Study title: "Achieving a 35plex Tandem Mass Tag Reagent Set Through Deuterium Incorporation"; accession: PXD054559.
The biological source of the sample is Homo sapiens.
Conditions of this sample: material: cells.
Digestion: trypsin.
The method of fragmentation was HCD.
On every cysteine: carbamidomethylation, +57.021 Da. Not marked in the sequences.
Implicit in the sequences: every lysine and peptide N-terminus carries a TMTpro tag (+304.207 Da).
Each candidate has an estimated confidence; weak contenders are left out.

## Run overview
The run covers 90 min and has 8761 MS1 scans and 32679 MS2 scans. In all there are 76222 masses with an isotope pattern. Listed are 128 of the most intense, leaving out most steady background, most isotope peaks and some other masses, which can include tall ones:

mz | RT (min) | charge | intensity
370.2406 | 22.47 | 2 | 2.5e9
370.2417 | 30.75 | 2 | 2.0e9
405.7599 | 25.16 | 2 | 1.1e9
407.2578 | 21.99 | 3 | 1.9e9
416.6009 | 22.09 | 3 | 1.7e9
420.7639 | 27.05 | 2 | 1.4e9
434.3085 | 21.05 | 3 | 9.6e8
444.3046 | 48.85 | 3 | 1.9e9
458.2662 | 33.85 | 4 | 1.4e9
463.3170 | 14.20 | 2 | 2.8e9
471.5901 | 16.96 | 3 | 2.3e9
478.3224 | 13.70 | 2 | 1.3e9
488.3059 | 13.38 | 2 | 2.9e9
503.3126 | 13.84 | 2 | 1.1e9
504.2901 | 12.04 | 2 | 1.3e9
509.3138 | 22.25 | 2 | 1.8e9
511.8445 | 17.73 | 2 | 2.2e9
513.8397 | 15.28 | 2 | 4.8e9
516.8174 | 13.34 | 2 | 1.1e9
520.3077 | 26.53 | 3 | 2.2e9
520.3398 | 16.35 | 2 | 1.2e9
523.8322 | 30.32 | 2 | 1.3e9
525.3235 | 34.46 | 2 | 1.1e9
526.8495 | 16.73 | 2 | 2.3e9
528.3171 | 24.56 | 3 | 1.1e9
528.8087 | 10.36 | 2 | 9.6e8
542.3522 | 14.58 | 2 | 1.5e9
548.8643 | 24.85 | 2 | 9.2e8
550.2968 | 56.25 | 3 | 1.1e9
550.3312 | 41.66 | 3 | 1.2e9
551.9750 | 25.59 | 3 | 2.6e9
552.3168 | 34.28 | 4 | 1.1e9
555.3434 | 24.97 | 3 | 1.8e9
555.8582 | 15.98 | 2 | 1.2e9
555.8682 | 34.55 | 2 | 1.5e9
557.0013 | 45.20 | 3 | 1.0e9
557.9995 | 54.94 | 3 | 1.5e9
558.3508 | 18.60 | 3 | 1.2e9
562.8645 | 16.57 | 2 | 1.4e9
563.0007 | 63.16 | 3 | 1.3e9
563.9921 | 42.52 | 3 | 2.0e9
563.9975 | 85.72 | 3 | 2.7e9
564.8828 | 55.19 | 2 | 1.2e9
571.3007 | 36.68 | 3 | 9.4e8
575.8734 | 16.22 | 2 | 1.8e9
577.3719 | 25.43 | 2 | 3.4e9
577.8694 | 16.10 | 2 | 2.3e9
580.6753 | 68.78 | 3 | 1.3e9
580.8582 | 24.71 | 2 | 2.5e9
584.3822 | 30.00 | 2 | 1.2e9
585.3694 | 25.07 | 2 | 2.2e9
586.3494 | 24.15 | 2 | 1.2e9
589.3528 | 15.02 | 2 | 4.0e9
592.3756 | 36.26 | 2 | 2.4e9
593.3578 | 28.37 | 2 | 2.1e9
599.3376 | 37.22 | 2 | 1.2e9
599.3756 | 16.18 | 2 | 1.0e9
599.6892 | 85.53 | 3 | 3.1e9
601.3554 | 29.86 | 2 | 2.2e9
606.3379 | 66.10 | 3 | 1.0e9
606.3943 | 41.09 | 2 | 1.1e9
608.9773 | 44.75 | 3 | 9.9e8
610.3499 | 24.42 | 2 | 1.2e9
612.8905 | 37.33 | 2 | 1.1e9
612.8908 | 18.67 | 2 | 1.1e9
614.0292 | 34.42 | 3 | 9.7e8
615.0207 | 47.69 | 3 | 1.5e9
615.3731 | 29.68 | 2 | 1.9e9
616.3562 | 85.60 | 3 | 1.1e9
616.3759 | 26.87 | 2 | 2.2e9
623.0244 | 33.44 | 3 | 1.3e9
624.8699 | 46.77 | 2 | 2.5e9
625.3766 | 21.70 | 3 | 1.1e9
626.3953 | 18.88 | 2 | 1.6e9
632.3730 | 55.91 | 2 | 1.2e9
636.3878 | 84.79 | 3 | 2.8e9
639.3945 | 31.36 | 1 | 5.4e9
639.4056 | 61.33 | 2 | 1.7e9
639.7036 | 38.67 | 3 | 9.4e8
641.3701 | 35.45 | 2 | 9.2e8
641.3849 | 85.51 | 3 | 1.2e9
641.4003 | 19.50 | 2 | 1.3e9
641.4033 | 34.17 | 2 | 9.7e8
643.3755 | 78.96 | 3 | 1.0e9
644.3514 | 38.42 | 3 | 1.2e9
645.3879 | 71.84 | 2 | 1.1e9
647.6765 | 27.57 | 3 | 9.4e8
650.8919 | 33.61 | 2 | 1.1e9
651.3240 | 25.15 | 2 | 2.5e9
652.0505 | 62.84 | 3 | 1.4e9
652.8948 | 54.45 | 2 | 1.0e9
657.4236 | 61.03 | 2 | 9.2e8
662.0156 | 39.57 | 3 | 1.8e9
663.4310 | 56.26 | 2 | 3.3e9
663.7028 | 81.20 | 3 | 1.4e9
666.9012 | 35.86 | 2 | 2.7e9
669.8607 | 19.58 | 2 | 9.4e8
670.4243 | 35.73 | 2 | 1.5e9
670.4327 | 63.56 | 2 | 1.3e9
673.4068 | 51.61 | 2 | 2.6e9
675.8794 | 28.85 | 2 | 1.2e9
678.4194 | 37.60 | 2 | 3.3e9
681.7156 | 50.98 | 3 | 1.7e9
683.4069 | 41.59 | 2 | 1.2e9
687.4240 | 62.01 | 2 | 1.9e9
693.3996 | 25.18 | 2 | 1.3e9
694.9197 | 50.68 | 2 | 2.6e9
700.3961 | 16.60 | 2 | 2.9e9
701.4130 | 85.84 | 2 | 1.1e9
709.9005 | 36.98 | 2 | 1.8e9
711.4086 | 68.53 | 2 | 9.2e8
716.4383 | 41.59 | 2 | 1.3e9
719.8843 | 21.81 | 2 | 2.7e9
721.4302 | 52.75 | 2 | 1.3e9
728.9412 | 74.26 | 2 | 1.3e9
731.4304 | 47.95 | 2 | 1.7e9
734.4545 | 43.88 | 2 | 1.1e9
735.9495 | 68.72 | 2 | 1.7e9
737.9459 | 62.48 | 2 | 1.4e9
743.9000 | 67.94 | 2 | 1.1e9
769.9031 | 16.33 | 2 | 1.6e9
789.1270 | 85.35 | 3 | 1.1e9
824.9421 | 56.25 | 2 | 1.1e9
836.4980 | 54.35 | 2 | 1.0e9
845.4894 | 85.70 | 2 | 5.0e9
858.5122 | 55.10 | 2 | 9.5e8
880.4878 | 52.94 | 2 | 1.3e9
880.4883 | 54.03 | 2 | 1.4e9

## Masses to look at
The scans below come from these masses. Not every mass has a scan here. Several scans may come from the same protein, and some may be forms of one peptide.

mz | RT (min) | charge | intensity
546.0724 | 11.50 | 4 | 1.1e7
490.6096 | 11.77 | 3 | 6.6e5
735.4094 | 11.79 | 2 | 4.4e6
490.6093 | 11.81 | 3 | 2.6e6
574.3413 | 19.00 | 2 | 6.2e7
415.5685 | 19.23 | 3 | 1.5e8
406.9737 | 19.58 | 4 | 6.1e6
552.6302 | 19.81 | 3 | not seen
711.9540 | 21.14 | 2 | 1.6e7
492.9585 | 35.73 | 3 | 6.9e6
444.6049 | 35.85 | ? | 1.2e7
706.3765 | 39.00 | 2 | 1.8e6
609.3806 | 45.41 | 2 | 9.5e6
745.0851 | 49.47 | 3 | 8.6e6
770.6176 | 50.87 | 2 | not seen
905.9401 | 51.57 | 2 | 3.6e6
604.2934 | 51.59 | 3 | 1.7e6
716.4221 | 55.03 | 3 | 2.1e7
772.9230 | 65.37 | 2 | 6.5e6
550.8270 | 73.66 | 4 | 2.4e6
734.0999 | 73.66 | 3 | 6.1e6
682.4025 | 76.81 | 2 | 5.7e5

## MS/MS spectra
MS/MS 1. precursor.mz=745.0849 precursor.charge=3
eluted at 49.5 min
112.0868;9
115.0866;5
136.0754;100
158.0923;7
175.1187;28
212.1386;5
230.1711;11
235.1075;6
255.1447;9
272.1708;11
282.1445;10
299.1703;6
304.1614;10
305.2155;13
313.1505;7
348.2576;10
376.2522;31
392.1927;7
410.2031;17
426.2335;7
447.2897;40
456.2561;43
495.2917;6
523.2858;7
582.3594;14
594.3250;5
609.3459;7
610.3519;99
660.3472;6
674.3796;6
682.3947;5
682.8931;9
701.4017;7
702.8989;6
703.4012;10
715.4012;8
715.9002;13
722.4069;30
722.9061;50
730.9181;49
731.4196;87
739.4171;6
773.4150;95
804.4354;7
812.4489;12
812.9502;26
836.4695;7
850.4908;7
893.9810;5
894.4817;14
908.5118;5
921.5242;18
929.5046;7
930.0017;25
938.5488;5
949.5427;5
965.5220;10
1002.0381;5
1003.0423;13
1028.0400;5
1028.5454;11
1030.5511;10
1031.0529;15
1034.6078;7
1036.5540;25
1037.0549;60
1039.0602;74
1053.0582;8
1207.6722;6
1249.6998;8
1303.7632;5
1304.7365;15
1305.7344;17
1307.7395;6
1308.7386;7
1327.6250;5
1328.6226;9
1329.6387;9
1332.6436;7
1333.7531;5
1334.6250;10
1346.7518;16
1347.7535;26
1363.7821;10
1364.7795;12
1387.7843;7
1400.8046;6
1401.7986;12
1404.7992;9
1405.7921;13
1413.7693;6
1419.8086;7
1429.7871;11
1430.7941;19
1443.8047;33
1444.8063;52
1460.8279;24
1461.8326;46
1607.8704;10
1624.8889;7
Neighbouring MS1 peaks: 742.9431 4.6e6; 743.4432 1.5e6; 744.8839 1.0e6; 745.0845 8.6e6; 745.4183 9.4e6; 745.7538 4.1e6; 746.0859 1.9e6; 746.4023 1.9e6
Peak identities: 175.1187 y1; 272.1708 y2; 456.2561 y4; 938.5488 y8; 1363.7821 y12; 682.3947 y12^2+; 1460.8279 y13; 730.9181 y13^2+; 812.4489 y14^2+; 893.9810 y15^2+; 929.5046 y16^2+; 376.2522 b1; 447.2897 b2; 610.3519 b3; 773.4150 b4; 1607.8704 b12; 158.0923 y1-17; 255.1447 y2-17; 609.3459 y5-17; 850.4908 y7-17; 921.5242 y8-17; 1034.6078 y9-17; 1249.6998 y11-17; 1346.7518 y12-17; 1443.8047 y13-17; 722.4069 y13-17^2+; 1036.5540 b7-18; 348.2576 a1; 582.3594 a3; 739.4171 precursor-17^3+; 235.1075 int AY; 282.1445 int PPS; 313.1505 int PSQ; 410.2031 int PPSQ; 426.2335 int PSQI; 523.2858 int PPSQI; 594.3250 int PPSQIA; 112.0868 Imm-R-17; 136.0754 Imm-Y; 305.2155 tag ion; 682.8931 y12^2+ iso1; 722.9061 y13-17^2+ iso1; 731.4196 y13^2+ iso1; 1347.7535 y12-17 iso1; 1364.7795 y12 iso1; 1444.8063 y13-17 iso1
Call: AAYYPPSQIAQLR[+14.0157]PSPR, 0.90
Protein: Polyadenylate-binding protein 1 (PABPC1, P11940)

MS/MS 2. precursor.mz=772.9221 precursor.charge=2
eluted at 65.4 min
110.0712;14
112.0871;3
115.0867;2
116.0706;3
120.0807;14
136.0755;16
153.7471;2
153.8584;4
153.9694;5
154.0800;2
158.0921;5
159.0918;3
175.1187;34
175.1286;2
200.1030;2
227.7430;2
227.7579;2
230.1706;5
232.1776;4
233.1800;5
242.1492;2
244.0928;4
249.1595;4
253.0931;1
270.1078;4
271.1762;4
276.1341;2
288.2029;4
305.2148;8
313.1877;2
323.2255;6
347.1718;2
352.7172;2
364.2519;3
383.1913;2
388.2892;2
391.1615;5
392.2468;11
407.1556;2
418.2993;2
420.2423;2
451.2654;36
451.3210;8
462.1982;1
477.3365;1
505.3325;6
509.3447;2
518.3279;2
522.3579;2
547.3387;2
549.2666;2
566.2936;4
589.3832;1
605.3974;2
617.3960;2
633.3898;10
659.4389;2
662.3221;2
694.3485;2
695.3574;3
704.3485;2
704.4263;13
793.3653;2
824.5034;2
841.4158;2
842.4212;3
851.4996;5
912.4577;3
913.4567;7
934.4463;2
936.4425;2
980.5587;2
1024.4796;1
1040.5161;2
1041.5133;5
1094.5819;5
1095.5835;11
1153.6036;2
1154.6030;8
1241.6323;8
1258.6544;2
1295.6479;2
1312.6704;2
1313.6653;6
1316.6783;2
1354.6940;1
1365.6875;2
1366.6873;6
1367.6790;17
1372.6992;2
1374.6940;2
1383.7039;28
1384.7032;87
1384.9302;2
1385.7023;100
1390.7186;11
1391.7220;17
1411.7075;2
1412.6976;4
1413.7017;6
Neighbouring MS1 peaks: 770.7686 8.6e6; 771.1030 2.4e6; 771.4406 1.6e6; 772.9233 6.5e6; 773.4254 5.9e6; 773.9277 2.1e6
Peak identities: 175.1187 y1; 288.2029 y2; 451.2654 y3; 566.2936 y4; 694.3485 y5; 841.4158 y6; 912.4577 y7; 1040.5161 y8; 1153.6036 y9; 392.2468 b1; 505.3325 b2; 633.3898 b3; 704.4263 b4; 851.4996 b5; 1094.5819 b7; 158.0921 y1-17; 271.1762 y2-17; 549.2666 y4-17; 364.2519 a1; 477.3365 a2; 605.3974 a3; 313.1877 int LQA; 347.1718 int QAF; 391.1615 int FQD; 407.1556 int QDY; 462.1982 int AFQD; 112.0871 Imm-R-17; 120.0807 Imm-F; 136.0755 Imm-Y; 305.2148 tag ion
Call: SLQAFQDYIR, 0.99
Protein: Antiviral innate immune response receptor RIG-I (RIGI, O95786)

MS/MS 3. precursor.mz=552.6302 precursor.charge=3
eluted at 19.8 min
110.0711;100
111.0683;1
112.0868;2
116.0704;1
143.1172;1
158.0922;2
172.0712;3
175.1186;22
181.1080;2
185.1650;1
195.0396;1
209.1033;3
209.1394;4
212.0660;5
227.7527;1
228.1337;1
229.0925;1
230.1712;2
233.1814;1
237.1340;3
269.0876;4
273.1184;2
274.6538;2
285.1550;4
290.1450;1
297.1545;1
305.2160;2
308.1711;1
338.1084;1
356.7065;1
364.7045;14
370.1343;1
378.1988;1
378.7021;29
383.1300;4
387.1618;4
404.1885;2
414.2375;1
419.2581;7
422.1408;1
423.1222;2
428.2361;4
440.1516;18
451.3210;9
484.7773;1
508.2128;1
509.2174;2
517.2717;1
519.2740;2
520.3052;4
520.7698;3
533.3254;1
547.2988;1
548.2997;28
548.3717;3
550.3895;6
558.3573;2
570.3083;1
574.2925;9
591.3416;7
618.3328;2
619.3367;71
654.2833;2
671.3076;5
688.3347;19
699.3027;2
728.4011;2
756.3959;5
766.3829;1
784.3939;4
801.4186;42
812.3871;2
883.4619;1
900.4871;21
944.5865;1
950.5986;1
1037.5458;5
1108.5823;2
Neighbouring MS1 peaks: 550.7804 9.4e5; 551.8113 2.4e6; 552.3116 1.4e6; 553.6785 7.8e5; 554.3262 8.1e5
Peak identities: 175.1186 y1; 290.1450 y2; 404.1885 y3; 517.2717 y4; 574.2925 y5; 688.3347 y6; 801.4186 y7; 900.4871 y8; 1037.5458 y9; 519.2740 y9^2+; 1108.5823 y10; 419.2581 b1; 548.2997 b2; 619.3367 b3; 756.3959 b4; 378.7021 b4^2+; 428.2361 b5^2+; 484.7773 b6^2+; 570.3083 b8^2+; 158.0922 y1-17; 273.1184 y2-17; 387.1618 y3-17; 671.3076 y6-17; 784.3939 y7-17; 883.4619 y8-17; 618.3328 b9-17^2+; 520.3052 a2; 591.3416 a3; 728.4011 a4; 172.0712 int NG; 181.1080 int AH-28; 209.1033 int AH; 209.1394 int HV-28; 228.1337 int LN; 237.1340 int HV; 285.1550 int LNG; 308.1711 int AHV; 110.0711 Imm-H; 112.0868 Imm-R-17; 305.2160 tag ion
Call: NEAHVLNGINDR, 0.99
Protein: NEDD4-binding protein 2-like 2 (N4BP2L2, Q92802)

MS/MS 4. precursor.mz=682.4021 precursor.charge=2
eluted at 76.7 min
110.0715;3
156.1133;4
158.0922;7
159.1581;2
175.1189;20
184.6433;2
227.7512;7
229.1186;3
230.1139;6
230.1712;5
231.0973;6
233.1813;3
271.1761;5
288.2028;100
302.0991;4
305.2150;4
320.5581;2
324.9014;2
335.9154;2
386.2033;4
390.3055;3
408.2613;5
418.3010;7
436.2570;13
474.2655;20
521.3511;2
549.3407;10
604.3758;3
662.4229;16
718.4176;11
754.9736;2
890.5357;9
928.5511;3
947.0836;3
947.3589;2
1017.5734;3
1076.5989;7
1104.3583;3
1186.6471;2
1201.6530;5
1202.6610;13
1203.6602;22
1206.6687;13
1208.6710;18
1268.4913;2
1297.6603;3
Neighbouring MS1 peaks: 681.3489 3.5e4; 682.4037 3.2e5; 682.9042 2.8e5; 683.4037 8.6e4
Peak identities: 175.1189 y1; 288.2028 y2; 474.2655 y4; 928.5511 y8; 436.2570 b1; 549.3407 b2; 662.4229 b3; 890.5357 b5; 1076.5989 b7; 158.0922 y1-17; 271.1761 y2-17; 386.2033 y3-17; 408.2613 a1; 229.1186 int ID; 302.0991 int DAD; 305.2150 tag ion
Call: MLLIDADLR, 0.85
Protein: Homeodomain-interacting protein kinase 3 (HIPK3, Q9H422)

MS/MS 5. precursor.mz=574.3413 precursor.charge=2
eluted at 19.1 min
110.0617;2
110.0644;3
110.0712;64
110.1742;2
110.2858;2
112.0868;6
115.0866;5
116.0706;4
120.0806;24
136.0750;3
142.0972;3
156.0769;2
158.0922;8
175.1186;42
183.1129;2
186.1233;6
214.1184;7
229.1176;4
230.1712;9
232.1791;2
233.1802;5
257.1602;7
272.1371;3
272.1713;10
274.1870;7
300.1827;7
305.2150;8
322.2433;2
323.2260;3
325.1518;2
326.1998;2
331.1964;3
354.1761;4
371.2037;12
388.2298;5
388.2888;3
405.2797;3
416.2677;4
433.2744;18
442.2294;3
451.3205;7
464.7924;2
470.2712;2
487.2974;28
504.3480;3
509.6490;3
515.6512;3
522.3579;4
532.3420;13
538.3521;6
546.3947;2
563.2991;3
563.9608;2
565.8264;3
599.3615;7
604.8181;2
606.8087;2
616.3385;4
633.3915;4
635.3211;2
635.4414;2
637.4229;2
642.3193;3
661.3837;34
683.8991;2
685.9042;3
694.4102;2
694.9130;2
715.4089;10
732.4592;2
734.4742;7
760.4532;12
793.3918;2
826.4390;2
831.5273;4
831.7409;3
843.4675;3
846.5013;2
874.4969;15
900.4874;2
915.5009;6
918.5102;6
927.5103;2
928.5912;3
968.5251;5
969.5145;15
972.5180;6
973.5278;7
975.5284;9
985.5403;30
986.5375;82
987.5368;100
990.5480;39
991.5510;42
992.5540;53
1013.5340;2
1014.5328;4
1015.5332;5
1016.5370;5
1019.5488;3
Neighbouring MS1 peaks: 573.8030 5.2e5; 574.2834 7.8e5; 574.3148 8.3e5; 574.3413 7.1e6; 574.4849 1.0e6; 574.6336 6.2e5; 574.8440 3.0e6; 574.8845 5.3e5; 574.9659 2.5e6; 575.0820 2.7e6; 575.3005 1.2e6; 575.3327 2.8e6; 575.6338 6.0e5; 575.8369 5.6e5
Peak identities: 175.1186 y1; 274.1870 y2; 388.2298 y3; 487.2974 y4; 616.3385 y5; 715.4089 y6; 433.2744 b1; 532.3420 b2; 661.3837 b3; 760.4532 b4; 874.4969 b5; 158.0922 y1-17; 257.1602 y2-17; 371.2037 y3-17; 470.2712 y4-17; 405.2797 a1; 504.3480 a2; 633.3915 a3; 732.4592 a4; 846.5013 a5; 565.8264 precursor-17^2+; 442.2294 int VEVN; 112.0868 Imm-R-17; 305.2150 tag ion
Call: QVEVNVR, 0.99
Protein: Hepatocyte growth factor-regulated tyrosine kinase substrate (HGS, O14964)

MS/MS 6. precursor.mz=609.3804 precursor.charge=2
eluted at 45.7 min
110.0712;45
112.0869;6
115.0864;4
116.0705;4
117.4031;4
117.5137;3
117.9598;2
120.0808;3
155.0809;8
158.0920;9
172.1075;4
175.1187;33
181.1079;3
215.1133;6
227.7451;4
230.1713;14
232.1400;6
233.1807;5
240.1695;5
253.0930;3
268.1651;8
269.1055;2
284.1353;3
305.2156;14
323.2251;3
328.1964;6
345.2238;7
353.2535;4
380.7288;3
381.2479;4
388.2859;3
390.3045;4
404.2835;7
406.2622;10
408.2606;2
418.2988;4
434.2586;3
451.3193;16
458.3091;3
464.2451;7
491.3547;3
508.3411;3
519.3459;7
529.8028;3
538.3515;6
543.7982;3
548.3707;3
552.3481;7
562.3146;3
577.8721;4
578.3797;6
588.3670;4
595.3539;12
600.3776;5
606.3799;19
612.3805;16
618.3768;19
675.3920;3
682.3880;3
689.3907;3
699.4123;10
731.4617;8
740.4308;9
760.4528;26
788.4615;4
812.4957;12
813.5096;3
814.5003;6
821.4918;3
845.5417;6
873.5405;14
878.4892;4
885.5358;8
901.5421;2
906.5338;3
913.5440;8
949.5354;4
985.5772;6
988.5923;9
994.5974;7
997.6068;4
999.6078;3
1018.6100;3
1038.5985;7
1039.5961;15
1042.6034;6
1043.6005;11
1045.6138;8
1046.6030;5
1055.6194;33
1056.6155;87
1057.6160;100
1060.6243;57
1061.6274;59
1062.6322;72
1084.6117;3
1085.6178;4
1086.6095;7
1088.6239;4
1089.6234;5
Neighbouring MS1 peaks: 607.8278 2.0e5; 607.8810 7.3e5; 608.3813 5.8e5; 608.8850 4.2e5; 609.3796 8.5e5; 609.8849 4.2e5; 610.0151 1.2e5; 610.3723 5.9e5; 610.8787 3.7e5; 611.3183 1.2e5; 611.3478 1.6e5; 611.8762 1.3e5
Peak identities: 175.1187 y1; 232.1400 y2; 345.2238 y3; 458.3091 y4; 612.3805 y6; 699.4123 y7; 812.4957 y8; 406.2622 b1; 519.3459 b2; 606.3799 b3; 760.4528 b5; 873.5405 b6; 158.0920 y1-17; 215.1133 y2-17; 328.1964 y3-17; 595.3539 y6-17; 682.3880 y7-17; 588.3670 b3-18; 491.3547 a2; 578.3797 a3; 845.5417 a6; 600.3776 precursor-18^2+; 268.1651 int PGI; 381.2479 int PGIL; 112.0869 Imm-R-17; 305.2156 tag ion
Call: TLSPGILGR, 0.99
Protein: DALR anticodon-binding domain-containing protein 3 (DALRD3, Q5D0E6)

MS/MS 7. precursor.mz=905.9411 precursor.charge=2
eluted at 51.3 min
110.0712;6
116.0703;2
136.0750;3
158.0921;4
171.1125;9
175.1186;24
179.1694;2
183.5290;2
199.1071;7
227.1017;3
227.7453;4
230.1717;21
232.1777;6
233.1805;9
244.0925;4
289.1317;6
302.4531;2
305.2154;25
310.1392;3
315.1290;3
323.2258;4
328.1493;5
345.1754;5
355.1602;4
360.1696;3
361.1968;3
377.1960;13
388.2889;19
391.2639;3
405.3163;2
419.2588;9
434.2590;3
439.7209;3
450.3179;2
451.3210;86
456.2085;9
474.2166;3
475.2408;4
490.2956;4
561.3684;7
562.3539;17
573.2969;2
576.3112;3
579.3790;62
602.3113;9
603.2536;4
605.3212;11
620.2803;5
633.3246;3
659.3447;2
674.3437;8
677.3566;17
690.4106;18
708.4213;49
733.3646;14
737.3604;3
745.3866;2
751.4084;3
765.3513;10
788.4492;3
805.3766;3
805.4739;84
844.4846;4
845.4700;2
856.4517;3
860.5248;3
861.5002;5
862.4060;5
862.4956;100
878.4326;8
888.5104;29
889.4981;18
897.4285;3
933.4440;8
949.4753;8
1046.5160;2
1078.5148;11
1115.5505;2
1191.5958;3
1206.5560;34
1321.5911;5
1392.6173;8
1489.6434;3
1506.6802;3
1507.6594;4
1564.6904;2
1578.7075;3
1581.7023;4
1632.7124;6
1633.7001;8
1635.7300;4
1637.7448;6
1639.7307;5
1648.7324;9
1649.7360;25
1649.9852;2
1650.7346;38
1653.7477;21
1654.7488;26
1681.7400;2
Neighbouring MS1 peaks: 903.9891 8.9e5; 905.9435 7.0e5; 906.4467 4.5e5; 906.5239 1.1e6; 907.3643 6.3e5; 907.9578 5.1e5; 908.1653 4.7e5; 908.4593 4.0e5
Peak identities: 175.1186 y1; 377.1960 y3; 620.2803 y5; 733.3646 y6; 862.4060 y7; 933.4440 y8; 1206.5560 y10; 1321.5911 y11; 1392.6173 y12; 419.2588 b1; 490.2956 b2; 605.3212 b3; 765.3513 b4; 878.4326 b5; 949.4753 b6; 1078.5148 b7; 1191.5958 b8; 158.0921 y1-17; 289.1317 y2-17; 360.1696 y3-17; 603.2536 y5-17; 391.2639 a1; 737.3604 a4; 897.4285 precursor-17^2+; 305.2154 tag ion
Call: NADCLAELNEAMR, 0.99
Protein: Interferon regulatory factor 2-binding protein 1 (IRF2BP1, Q8IU81)

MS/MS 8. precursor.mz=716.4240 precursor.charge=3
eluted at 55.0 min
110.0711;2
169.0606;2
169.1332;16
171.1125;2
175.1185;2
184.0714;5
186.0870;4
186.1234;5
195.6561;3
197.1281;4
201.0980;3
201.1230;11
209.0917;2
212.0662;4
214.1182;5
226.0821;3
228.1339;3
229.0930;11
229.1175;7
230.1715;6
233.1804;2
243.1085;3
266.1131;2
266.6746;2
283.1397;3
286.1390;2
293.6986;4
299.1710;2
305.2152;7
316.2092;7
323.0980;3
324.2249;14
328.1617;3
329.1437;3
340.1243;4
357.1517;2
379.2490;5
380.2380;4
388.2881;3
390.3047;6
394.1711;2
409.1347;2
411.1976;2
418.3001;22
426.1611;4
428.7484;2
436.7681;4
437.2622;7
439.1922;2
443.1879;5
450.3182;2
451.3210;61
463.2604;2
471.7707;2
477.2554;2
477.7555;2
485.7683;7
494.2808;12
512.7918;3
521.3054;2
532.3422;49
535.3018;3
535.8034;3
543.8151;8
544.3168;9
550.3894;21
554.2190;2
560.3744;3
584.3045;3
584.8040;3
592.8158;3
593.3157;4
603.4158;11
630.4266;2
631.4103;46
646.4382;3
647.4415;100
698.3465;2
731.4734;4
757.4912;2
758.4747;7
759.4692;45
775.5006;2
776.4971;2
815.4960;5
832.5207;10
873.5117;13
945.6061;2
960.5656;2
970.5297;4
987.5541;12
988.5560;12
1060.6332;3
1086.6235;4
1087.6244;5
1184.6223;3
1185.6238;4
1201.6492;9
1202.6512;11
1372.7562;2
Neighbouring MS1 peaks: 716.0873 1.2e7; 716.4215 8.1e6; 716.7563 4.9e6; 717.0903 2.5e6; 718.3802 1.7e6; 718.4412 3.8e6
Peak identities: 451.3210 y1; 550.3894 y2; 647.4415 y3; 324.2249 y3^2+; 775.5006 y4; 832.5207 y5; 945.6061 y6; 1060.6332 y7; 418.3001 b1; 532.3422 b2; 631.4103 b3; 759.4692 b4; 873.5117 b5; 987.5541 b6; 1086.6235 b7; 1201.6492 b8; 757.4912 y4-18; 758.4747 y4-17; 815.4960 y5-17; 970.5297 b6-17; 1184.6223 b8-17; 390.3047 a1; 603.4158 a3; 731.4734 a4; 169.1332 int PV-28; 171.1125 int LG; 186.0870 int GQ; 186.1234 int NV-28; 197.1281 int PV; 201.0980 int NN-28; 201.1230 int DL-28; 214.1182 int NV; 228.1339 int VQ; 229.0930 int NN; 229.1175 int DL; 243.1085 int QN; 283.1397 int GQP; 286.1390 int DLG; 299.1710 int LGQ; 328.1617 int NNV; 329.1437 int NVD; 357.1517 int QNN; 443.1879 int NNVD; 305.2152 tag ion; 776.4971 y4 iso1; 988.5560 b6 iso1; 1087.6244 b7 iso1; 1185.6238 b8-17 iso1; 1202.6512 b8 iso1
Call: INVQNNVDLGQPVK at M+1, 0.99
Protein: Nucleolus and neural progenitor protein (NEPRO, Q6NW34)

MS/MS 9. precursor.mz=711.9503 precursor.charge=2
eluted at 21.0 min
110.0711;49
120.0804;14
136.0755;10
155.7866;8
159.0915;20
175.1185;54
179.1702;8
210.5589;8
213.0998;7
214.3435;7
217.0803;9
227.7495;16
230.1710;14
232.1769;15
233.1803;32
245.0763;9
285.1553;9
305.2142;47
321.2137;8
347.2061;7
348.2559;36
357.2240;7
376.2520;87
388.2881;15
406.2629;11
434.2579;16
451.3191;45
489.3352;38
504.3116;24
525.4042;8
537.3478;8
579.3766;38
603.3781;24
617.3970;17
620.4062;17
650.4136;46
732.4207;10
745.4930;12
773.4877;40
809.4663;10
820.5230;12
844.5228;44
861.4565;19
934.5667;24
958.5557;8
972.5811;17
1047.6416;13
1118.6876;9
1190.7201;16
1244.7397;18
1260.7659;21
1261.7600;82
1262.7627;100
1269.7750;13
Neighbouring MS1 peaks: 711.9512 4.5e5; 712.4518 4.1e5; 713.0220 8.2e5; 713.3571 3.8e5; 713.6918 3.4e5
Peak identities: 451.3191 y1; 579.3766 y2; 650.4136 y3; 934.5667 y5; 1047.6416 y6; 376.2520 b1; 489.3352 b2; 617.3970 b3; 773.4877 b4; 844.5228 b5; 972.5811 b6; 348.2559 a1; 745.4930 a4; 305.2142 tag ion
Call: ALQRAQK, 0.65
Protein: Coiled-coil domain-containing protein 170 (CCDC170, Q8IYT3), if the peptide is right

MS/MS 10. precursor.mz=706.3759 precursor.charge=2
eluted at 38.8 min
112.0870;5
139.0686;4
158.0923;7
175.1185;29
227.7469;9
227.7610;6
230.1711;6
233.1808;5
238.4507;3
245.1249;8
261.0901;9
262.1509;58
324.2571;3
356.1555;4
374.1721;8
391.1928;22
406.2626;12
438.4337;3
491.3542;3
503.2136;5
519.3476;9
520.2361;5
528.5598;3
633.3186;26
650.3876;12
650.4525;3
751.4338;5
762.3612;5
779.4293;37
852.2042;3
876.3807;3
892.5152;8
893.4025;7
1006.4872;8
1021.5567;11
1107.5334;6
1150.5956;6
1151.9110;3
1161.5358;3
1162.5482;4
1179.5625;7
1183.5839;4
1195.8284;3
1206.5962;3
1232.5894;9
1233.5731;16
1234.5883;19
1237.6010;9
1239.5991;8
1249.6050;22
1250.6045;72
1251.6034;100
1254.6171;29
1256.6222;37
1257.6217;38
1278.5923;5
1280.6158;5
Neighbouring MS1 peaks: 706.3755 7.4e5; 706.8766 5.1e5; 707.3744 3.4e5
Peak identities: 175.1185 y1; 262.1509 y2; 391.1928 y3; 520.2361 y4; 633.3186 y5; 762.3612 y6; 893.4025 y7; 1006.4872 y8; 406.2626 b1; 519.3476 b2; 650.3876 b3; 779.4293 b4; 892.5152 b5; 1021.5567 b6; 1150.5956 b7; 158.0923 y1-17; 245.1249 y2-17; 503.2136 y4-17; 876.3807 y7-17; 491.3542 a2; 751.4338 a4; 374.1721 int IME; 112.0870 Imm-R-17
Call: TIMEIEESR, 0.99
Protein: Inhibitor of Bruton tyrosine kinase (IBTK, Q9P2D0)

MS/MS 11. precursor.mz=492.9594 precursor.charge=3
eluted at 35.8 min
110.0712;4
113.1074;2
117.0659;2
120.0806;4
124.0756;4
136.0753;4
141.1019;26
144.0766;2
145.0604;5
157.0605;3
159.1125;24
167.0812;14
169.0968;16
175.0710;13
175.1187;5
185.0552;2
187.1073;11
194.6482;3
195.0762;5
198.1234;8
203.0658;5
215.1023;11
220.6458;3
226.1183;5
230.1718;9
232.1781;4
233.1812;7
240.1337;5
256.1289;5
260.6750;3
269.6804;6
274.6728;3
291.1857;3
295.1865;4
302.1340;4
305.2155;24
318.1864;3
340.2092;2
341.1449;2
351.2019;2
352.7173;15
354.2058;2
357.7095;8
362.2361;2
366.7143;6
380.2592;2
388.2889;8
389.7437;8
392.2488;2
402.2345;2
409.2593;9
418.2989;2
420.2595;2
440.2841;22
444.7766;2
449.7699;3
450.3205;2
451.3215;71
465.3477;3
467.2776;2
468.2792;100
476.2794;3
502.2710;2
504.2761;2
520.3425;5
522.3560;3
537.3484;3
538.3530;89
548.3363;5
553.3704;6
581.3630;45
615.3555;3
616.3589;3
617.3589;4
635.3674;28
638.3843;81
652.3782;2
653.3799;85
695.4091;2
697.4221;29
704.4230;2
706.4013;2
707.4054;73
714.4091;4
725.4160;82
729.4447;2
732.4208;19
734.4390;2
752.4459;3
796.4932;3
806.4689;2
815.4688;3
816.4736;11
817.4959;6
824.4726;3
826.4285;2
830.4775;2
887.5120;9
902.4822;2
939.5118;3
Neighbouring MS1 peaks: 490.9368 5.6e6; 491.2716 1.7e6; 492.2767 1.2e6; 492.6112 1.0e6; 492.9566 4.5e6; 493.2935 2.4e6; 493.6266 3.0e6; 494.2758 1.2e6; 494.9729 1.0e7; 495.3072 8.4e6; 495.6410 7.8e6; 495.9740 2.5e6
Peak identities: 451.3215 y1; 538.3530 y2; 269.6804 y2^2+; 653.3799 y3; 752.4459 y4; 468.2792 b1; 581.3630 b2; 638.3843 b3; 725.4160 b4; 939.5118 b6; 520.3425 y2-18; 260.6750 y2-18^2+; 635.3674 y3-18; 318.1864 y3-18^2+; 734.4390 y4-18; 707.4054 b4-18; 806.4689 b5-18; 440.2841 a1; 553.3704 a2; 697.4221 a4; 117.0659 int GS-28; 145.0604 int GS; 159.1125 int SV-28; 169.0968 int SV-18; 175.0710 int DS-28; 185.0552 int DS-18; 187.1073 int SV; 203.0658 int DS; 215.1023 int VD; 302.1340 int SVD; 136.0753 Imm-Y; 305.2155 tag ion
Call: YLGSVDSK, 0.99
Protein: Phosphofurin acidic cluster sorting protein 1 (PACS1, Q6VY07)

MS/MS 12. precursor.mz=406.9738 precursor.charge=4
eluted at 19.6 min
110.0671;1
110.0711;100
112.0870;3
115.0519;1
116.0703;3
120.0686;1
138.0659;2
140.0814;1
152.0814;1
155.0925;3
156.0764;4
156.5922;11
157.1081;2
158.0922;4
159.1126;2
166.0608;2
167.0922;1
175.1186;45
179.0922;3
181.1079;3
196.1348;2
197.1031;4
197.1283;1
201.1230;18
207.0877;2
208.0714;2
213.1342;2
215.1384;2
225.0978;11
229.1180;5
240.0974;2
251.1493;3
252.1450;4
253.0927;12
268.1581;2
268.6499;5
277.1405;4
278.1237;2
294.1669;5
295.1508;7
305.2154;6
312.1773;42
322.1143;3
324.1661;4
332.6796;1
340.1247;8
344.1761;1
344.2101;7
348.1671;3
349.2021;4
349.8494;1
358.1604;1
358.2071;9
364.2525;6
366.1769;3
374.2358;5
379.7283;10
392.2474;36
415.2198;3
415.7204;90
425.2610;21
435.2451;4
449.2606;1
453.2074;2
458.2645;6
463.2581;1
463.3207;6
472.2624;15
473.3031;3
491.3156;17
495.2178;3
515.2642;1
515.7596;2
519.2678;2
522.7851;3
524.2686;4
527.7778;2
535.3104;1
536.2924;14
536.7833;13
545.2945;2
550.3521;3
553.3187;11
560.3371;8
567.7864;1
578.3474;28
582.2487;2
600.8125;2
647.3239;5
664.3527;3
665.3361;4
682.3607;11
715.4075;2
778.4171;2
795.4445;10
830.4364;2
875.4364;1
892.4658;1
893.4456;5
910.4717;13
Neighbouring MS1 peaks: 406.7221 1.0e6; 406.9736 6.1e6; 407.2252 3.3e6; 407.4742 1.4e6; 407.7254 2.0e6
Peak identities: 175.1186 y1; 312.1773 y2; 156.5922 y2^2+; 425.2610 y3; 213.1342 y3^2+; 553.3187 y4; 682.3607 y5; 795.4445 y6; 910.4717 y7; 524.2686 y8^2+; 349.8494 y8^3+; 567.7864 y9^2+; 392.2474 b1; 491.3156 b2; 578.3474 b3; 715.4075 b4; 358.2071 b4^2+; 830.4364 b5; 415.7204 b5^2+; 472.2624 b6^2+; 536.7833 b7^2+; 600.8125 b8^2+; 157.1081 y1-18; 158.0922 y1-17; 294.1669 y2-18; 295.1508 y2-17; 535.3104 y4-18; 536.2924 y4-17; 268.6499 y4-17^2+; 664.3527 y5-18; 665.3361 y5-17; 332.6796 y5-18^2+; 778.4171 y6-17; 892.4658 y7-18; 893.4456 y7-17; 515.2642 y8-18^2+; 515.7596 y8-17^2+; 473.3031 b2-18; 560.3371 b3-18; 349.2021 b4-18^2+; 463.2581 b6-18^2+; 527.7778 b7-18^2+; 364.2525 a1; 463.3207 a2; 550.3521 a3; 197.1031 int SH-28; 201.1230 int DL-28; 207.0877 int SH-18; 225.0978 int SH; 229.1180 int DL; 251.1493 int LH; 253.0927 int HD; 322.1143 int SHD-18; 324.1661 int VSH; 340.1247 int SHD; 358.1604 int DLE; 366.1769 int HDL; 453.2074 int SHDL; 495.2178 int HDLE; 110.0711 Imm-H; 112.0870 Imm-R-17; 305.2154 tag ion
Call: SVSHDLEQLHR, 0.99
Protein: TAF6-like RNA polymerase II p300/CBP-associated factor-associated factor 65 kDa subunit 6L (TAF6L, Q9Y6J9)

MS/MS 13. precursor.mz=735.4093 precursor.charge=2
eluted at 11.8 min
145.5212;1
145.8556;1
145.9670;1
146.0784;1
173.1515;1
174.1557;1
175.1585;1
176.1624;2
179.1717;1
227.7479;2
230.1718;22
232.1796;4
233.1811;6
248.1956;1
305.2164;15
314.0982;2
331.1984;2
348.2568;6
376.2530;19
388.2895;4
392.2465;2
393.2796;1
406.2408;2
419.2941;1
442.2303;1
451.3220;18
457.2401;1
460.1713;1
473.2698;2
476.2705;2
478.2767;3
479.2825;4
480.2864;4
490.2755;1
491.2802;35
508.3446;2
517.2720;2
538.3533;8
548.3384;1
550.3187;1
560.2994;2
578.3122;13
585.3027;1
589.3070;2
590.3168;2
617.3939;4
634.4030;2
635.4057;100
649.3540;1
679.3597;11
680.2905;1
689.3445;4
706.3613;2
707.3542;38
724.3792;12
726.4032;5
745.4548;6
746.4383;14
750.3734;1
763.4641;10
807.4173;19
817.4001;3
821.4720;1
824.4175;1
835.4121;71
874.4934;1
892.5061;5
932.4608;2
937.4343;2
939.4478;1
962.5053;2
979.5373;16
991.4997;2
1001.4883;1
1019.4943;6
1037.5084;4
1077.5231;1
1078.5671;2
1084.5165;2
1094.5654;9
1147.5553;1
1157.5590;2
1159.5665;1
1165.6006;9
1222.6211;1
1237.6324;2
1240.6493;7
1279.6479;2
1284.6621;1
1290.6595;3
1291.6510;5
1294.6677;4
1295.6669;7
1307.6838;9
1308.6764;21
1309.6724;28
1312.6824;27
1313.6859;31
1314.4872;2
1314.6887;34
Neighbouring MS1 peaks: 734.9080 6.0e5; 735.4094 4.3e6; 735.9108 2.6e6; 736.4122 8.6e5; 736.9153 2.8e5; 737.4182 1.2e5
Peak identities: 451.3220 y1; 538.3533 y2; 635.4057 y3; 763.4641 y4; 892.5061 y5; 979.5373 y6; 490.2755 y6^2+; 1094.5654 y7; 376.2530 b1; 491.2802 b2; 578.3122 b3; 707.3542 b4; 835.4121 b5; 932.4608 b6; 1019.4943 b7; 617.3939 y3-18; 745.4548 y4-18; 746.4383 y4-17; 874.4934 y5-18; 962.5053 y6-17; 473.2698 b2-18; 560.2994 b3-18; 689.3445 b4-18; 817.4001 b5-18; 1001.4883 b7-18; 348.2568 a1; 550.3187 a3; 679.3597 a4; 807.4173 a5; 991.4997 a7; 726.4032 precursor-18^2+; 460.1713 int DSEQ; 305.2164 tag ion
Call: ADSEQPSK, 0.99
Protein: Deoxynucleoside triphosphate triphosphohydrolase SAMHD1 (SAMHD1, Q9Y3Z3)

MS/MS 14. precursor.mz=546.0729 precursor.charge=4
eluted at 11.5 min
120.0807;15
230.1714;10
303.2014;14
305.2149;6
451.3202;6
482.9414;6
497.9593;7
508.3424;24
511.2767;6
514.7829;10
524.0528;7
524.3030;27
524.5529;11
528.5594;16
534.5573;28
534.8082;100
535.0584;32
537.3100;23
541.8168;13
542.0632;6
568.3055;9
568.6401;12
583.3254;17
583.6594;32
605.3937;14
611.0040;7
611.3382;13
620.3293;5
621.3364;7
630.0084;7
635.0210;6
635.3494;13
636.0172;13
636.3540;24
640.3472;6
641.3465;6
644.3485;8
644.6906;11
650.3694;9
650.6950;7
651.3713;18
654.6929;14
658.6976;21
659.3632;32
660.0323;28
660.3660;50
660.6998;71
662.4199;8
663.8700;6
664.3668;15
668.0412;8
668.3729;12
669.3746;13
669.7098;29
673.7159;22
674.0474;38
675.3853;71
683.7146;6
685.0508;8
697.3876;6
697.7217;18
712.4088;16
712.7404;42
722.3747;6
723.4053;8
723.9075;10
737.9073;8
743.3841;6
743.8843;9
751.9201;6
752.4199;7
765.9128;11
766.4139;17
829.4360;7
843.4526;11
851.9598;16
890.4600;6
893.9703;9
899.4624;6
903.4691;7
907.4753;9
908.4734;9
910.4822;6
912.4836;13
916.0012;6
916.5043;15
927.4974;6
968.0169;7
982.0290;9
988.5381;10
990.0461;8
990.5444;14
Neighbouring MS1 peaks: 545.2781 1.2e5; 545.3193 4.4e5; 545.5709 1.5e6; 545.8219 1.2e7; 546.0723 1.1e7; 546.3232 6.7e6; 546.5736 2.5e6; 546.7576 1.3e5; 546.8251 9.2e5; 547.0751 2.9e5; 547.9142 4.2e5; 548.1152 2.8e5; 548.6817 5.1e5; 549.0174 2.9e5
Peak identities: -
Call: no peptide assigned

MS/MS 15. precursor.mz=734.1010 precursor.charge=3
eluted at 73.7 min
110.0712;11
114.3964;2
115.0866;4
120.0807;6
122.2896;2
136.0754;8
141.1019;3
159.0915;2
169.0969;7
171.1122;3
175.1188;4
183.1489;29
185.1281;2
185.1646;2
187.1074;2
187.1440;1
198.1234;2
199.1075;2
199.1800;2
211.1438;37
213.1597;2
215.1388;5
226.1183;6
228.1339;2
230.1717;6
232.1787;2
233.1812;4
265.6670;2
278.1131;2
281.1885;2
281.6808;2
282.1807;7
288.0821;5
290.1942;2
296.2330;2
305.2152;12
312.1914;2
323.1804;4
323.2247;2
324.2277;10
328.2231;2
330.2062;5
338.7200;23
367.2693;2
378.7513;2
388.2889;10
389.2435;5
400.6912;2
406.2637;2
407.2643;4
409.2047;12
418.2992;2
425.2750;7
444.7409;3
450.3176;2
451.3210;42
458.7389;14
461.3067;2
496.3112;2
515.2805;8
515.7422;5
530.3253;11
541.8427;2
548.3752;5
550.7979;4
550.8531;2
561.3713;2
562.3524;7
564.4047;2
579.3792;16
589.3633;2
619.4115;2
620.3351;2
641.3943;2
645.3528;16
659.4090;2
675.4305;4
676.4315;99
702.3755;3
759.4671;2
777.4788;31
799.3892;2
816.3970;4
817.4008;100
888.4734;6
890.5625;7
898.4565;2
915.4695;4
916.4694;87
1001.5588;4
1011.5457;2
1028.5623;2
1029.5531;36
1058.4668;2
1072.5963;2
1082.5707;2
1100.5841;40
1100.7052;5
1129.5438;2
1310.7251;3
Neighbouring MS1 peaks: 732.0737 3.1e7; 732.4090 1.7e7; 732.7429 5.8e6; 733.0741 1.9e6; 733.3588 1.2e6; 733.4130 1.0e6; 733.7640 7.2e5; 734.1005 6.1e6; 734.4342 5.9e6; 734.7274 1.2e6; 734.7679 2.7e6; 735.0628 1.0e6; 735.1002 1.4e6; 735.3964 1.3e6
Peak identities: 451.3210 y1; 579.3792 y2; 290.1942 y2^2+; 676.4315 y3; 338.7200 y3^2+; 777.4788 y4; 389.2435 y4^2+; 890.5625 y5; 1100.7052 y7; 550.8531 y7^2+; 530.3253 b2; 645.3528 b3; 702.3755 b4; 817.4008 b5; 916.4694 b6; 1029.5531 b7; 1100.5841 b8; 1310.7251 b10; 561.3713 y2-18; 562.3524 y2-17; 281.6808 y2-17^2+; 659.4090 y3-17; 330.2062 y3-17^2+; 759.4671 y4-18; 541.8427 y7-18^2+; 799.3892 b5-18; 898.4565 b6-18; 1011.5457 b7-18; 1082.5707 b8-18; 888.4734 a6; 1001.5588 a7; 1072.5963 a8; 141.1019 int AP-28; 169.0969 int AP; 171.1122 int TP-28; 183.1489 int PL-28; 185.1281 int IA; 185.1646 int VI-28; 187.1440 int IT-28; 198.1234 int PQ-28; 199.1075 int TP; 211.1438 int PL; 213.1597 int VI; 215.1388 int IT; 226.1183 int PQ; 282.1807 int IAP; 288.0821 int DGD; 312.1914 int ITP; 324.2277 int PLI; 328.2231 int LIT; 425.2750 int PLIT; 305.2152 tag ion
Call: PQDGDVIAPLITPQK, 0.99
Protein: Deoxynucleoside triphosphate triphosphohydrolase SAMHD1 (SAMHD1, Q9Y3Z3)

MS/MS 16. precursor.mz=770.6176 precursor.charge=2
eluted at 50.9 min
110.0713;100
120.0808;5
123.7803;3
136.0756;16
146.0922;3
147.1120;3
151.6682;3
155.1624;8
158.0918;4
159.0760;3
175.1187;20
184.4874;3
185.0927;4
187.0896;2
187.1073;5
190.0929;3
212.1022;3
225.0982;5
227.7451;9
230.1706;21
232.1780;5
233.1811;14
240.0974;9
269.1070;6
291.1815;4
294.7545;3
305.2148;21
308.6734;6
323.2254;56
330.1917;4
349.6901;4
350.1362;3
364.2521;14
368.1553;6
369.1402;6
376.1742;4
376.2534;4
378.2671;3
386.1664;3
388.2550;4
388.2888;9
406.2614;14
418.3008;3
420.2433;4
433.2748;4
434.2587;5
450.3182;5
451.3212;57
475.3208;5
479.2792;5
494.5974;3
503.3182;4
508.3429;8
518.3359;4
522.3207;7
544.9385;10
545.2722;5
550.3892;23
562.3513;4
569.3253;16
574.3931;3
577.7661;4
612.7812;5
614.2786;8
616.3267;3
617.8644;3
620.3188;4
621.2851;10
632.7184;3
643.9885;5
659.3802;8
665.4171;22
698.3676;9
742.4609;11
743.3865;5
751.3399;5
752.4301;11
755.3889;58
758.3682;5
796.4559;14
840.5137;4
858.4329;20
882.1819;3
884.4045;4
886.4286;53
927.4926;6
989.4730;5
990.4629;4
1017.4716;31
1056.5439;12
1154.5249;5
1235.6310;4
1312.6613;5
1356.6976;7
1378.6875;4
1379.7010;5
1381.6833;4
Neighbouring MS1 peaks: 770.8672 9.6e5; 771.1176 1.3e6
Peak identities: -
Call: unknown

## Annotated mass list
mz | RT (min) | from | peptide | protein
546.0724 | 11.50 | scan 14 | not assigned | -
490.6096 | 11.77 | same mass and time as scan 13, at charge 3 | ADSEQPSK | SAMHD1
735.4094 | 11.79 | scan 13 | ADSEQPSK | SAMHD1
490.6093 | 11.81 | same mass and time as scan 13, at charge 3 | ADSEQPSK | SAMHD1
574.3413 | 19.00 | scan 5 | QVEVNVR | HGS
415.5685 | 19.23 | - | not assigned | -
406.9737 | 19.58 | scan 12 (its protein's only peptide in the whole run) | SVSHDLEQLHR | TAF6L (rests on one peptide)
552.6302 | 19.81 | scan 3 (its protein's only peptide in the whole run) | NEAHVLNGINDR | N4BP2L2 (rests on one peptide)
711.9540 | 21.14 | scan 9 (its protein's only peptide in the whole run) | ALQRAQK (uncertain) | CCDC170, if the peptide is right (rests on one peptide)
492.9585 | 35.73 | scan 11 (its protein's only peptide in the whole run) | YLGSVDSK | PACS1 (rests on one peptide)
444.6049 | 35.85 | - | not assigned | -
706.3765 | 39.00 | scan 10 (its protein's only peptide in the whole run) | TIMEIEESR | IBTK (rests on one peptide)
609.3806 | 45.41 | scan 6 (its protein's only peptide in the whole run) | TLSPGILGR | DALRD3 (rests on one peptide)
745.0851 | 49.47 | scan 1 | AAYYPPSQIAQLR[+14.0157]PSPR | PABPC1
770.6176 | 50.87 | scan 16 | not assigned | -
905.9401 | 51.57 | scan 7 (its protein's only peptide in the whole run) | NADCLAELNEAMR | IRF2BP1 (rests on one peptide)
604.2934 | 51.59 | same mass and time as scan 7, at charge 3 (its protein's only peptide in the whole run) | NADCLAELNEAMR | IRF2BP1 (rests on one peptide)
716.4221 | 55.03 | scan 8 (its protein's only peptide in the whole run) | INVQNNVDLGQPVK at M+1 | NEPRO (rests on one peptide)
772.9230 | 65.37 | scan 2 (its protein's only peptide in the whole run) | SLQAFQDYIR | RIGI (rests on one peptide)
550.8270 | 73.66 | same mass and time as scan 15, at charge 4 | PQDGDVIAPLITPQK | SAMHD1
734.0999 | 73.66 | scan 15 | PQDGDVIAPLITPQK | SAMHD1
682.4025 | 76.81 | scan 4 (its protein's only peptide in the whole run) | MLLIDADLR | HIPK3 (rests on one peptide)

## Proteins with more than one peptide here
- Scans 13 and 15: 2 peptides of Deoxynucleoside triphosphate triphosphohydrolase SAMHD1 (SAMHD1, Q9Y3Z3). These scans cover residues 4-11 and 581-595 of its 626 residues.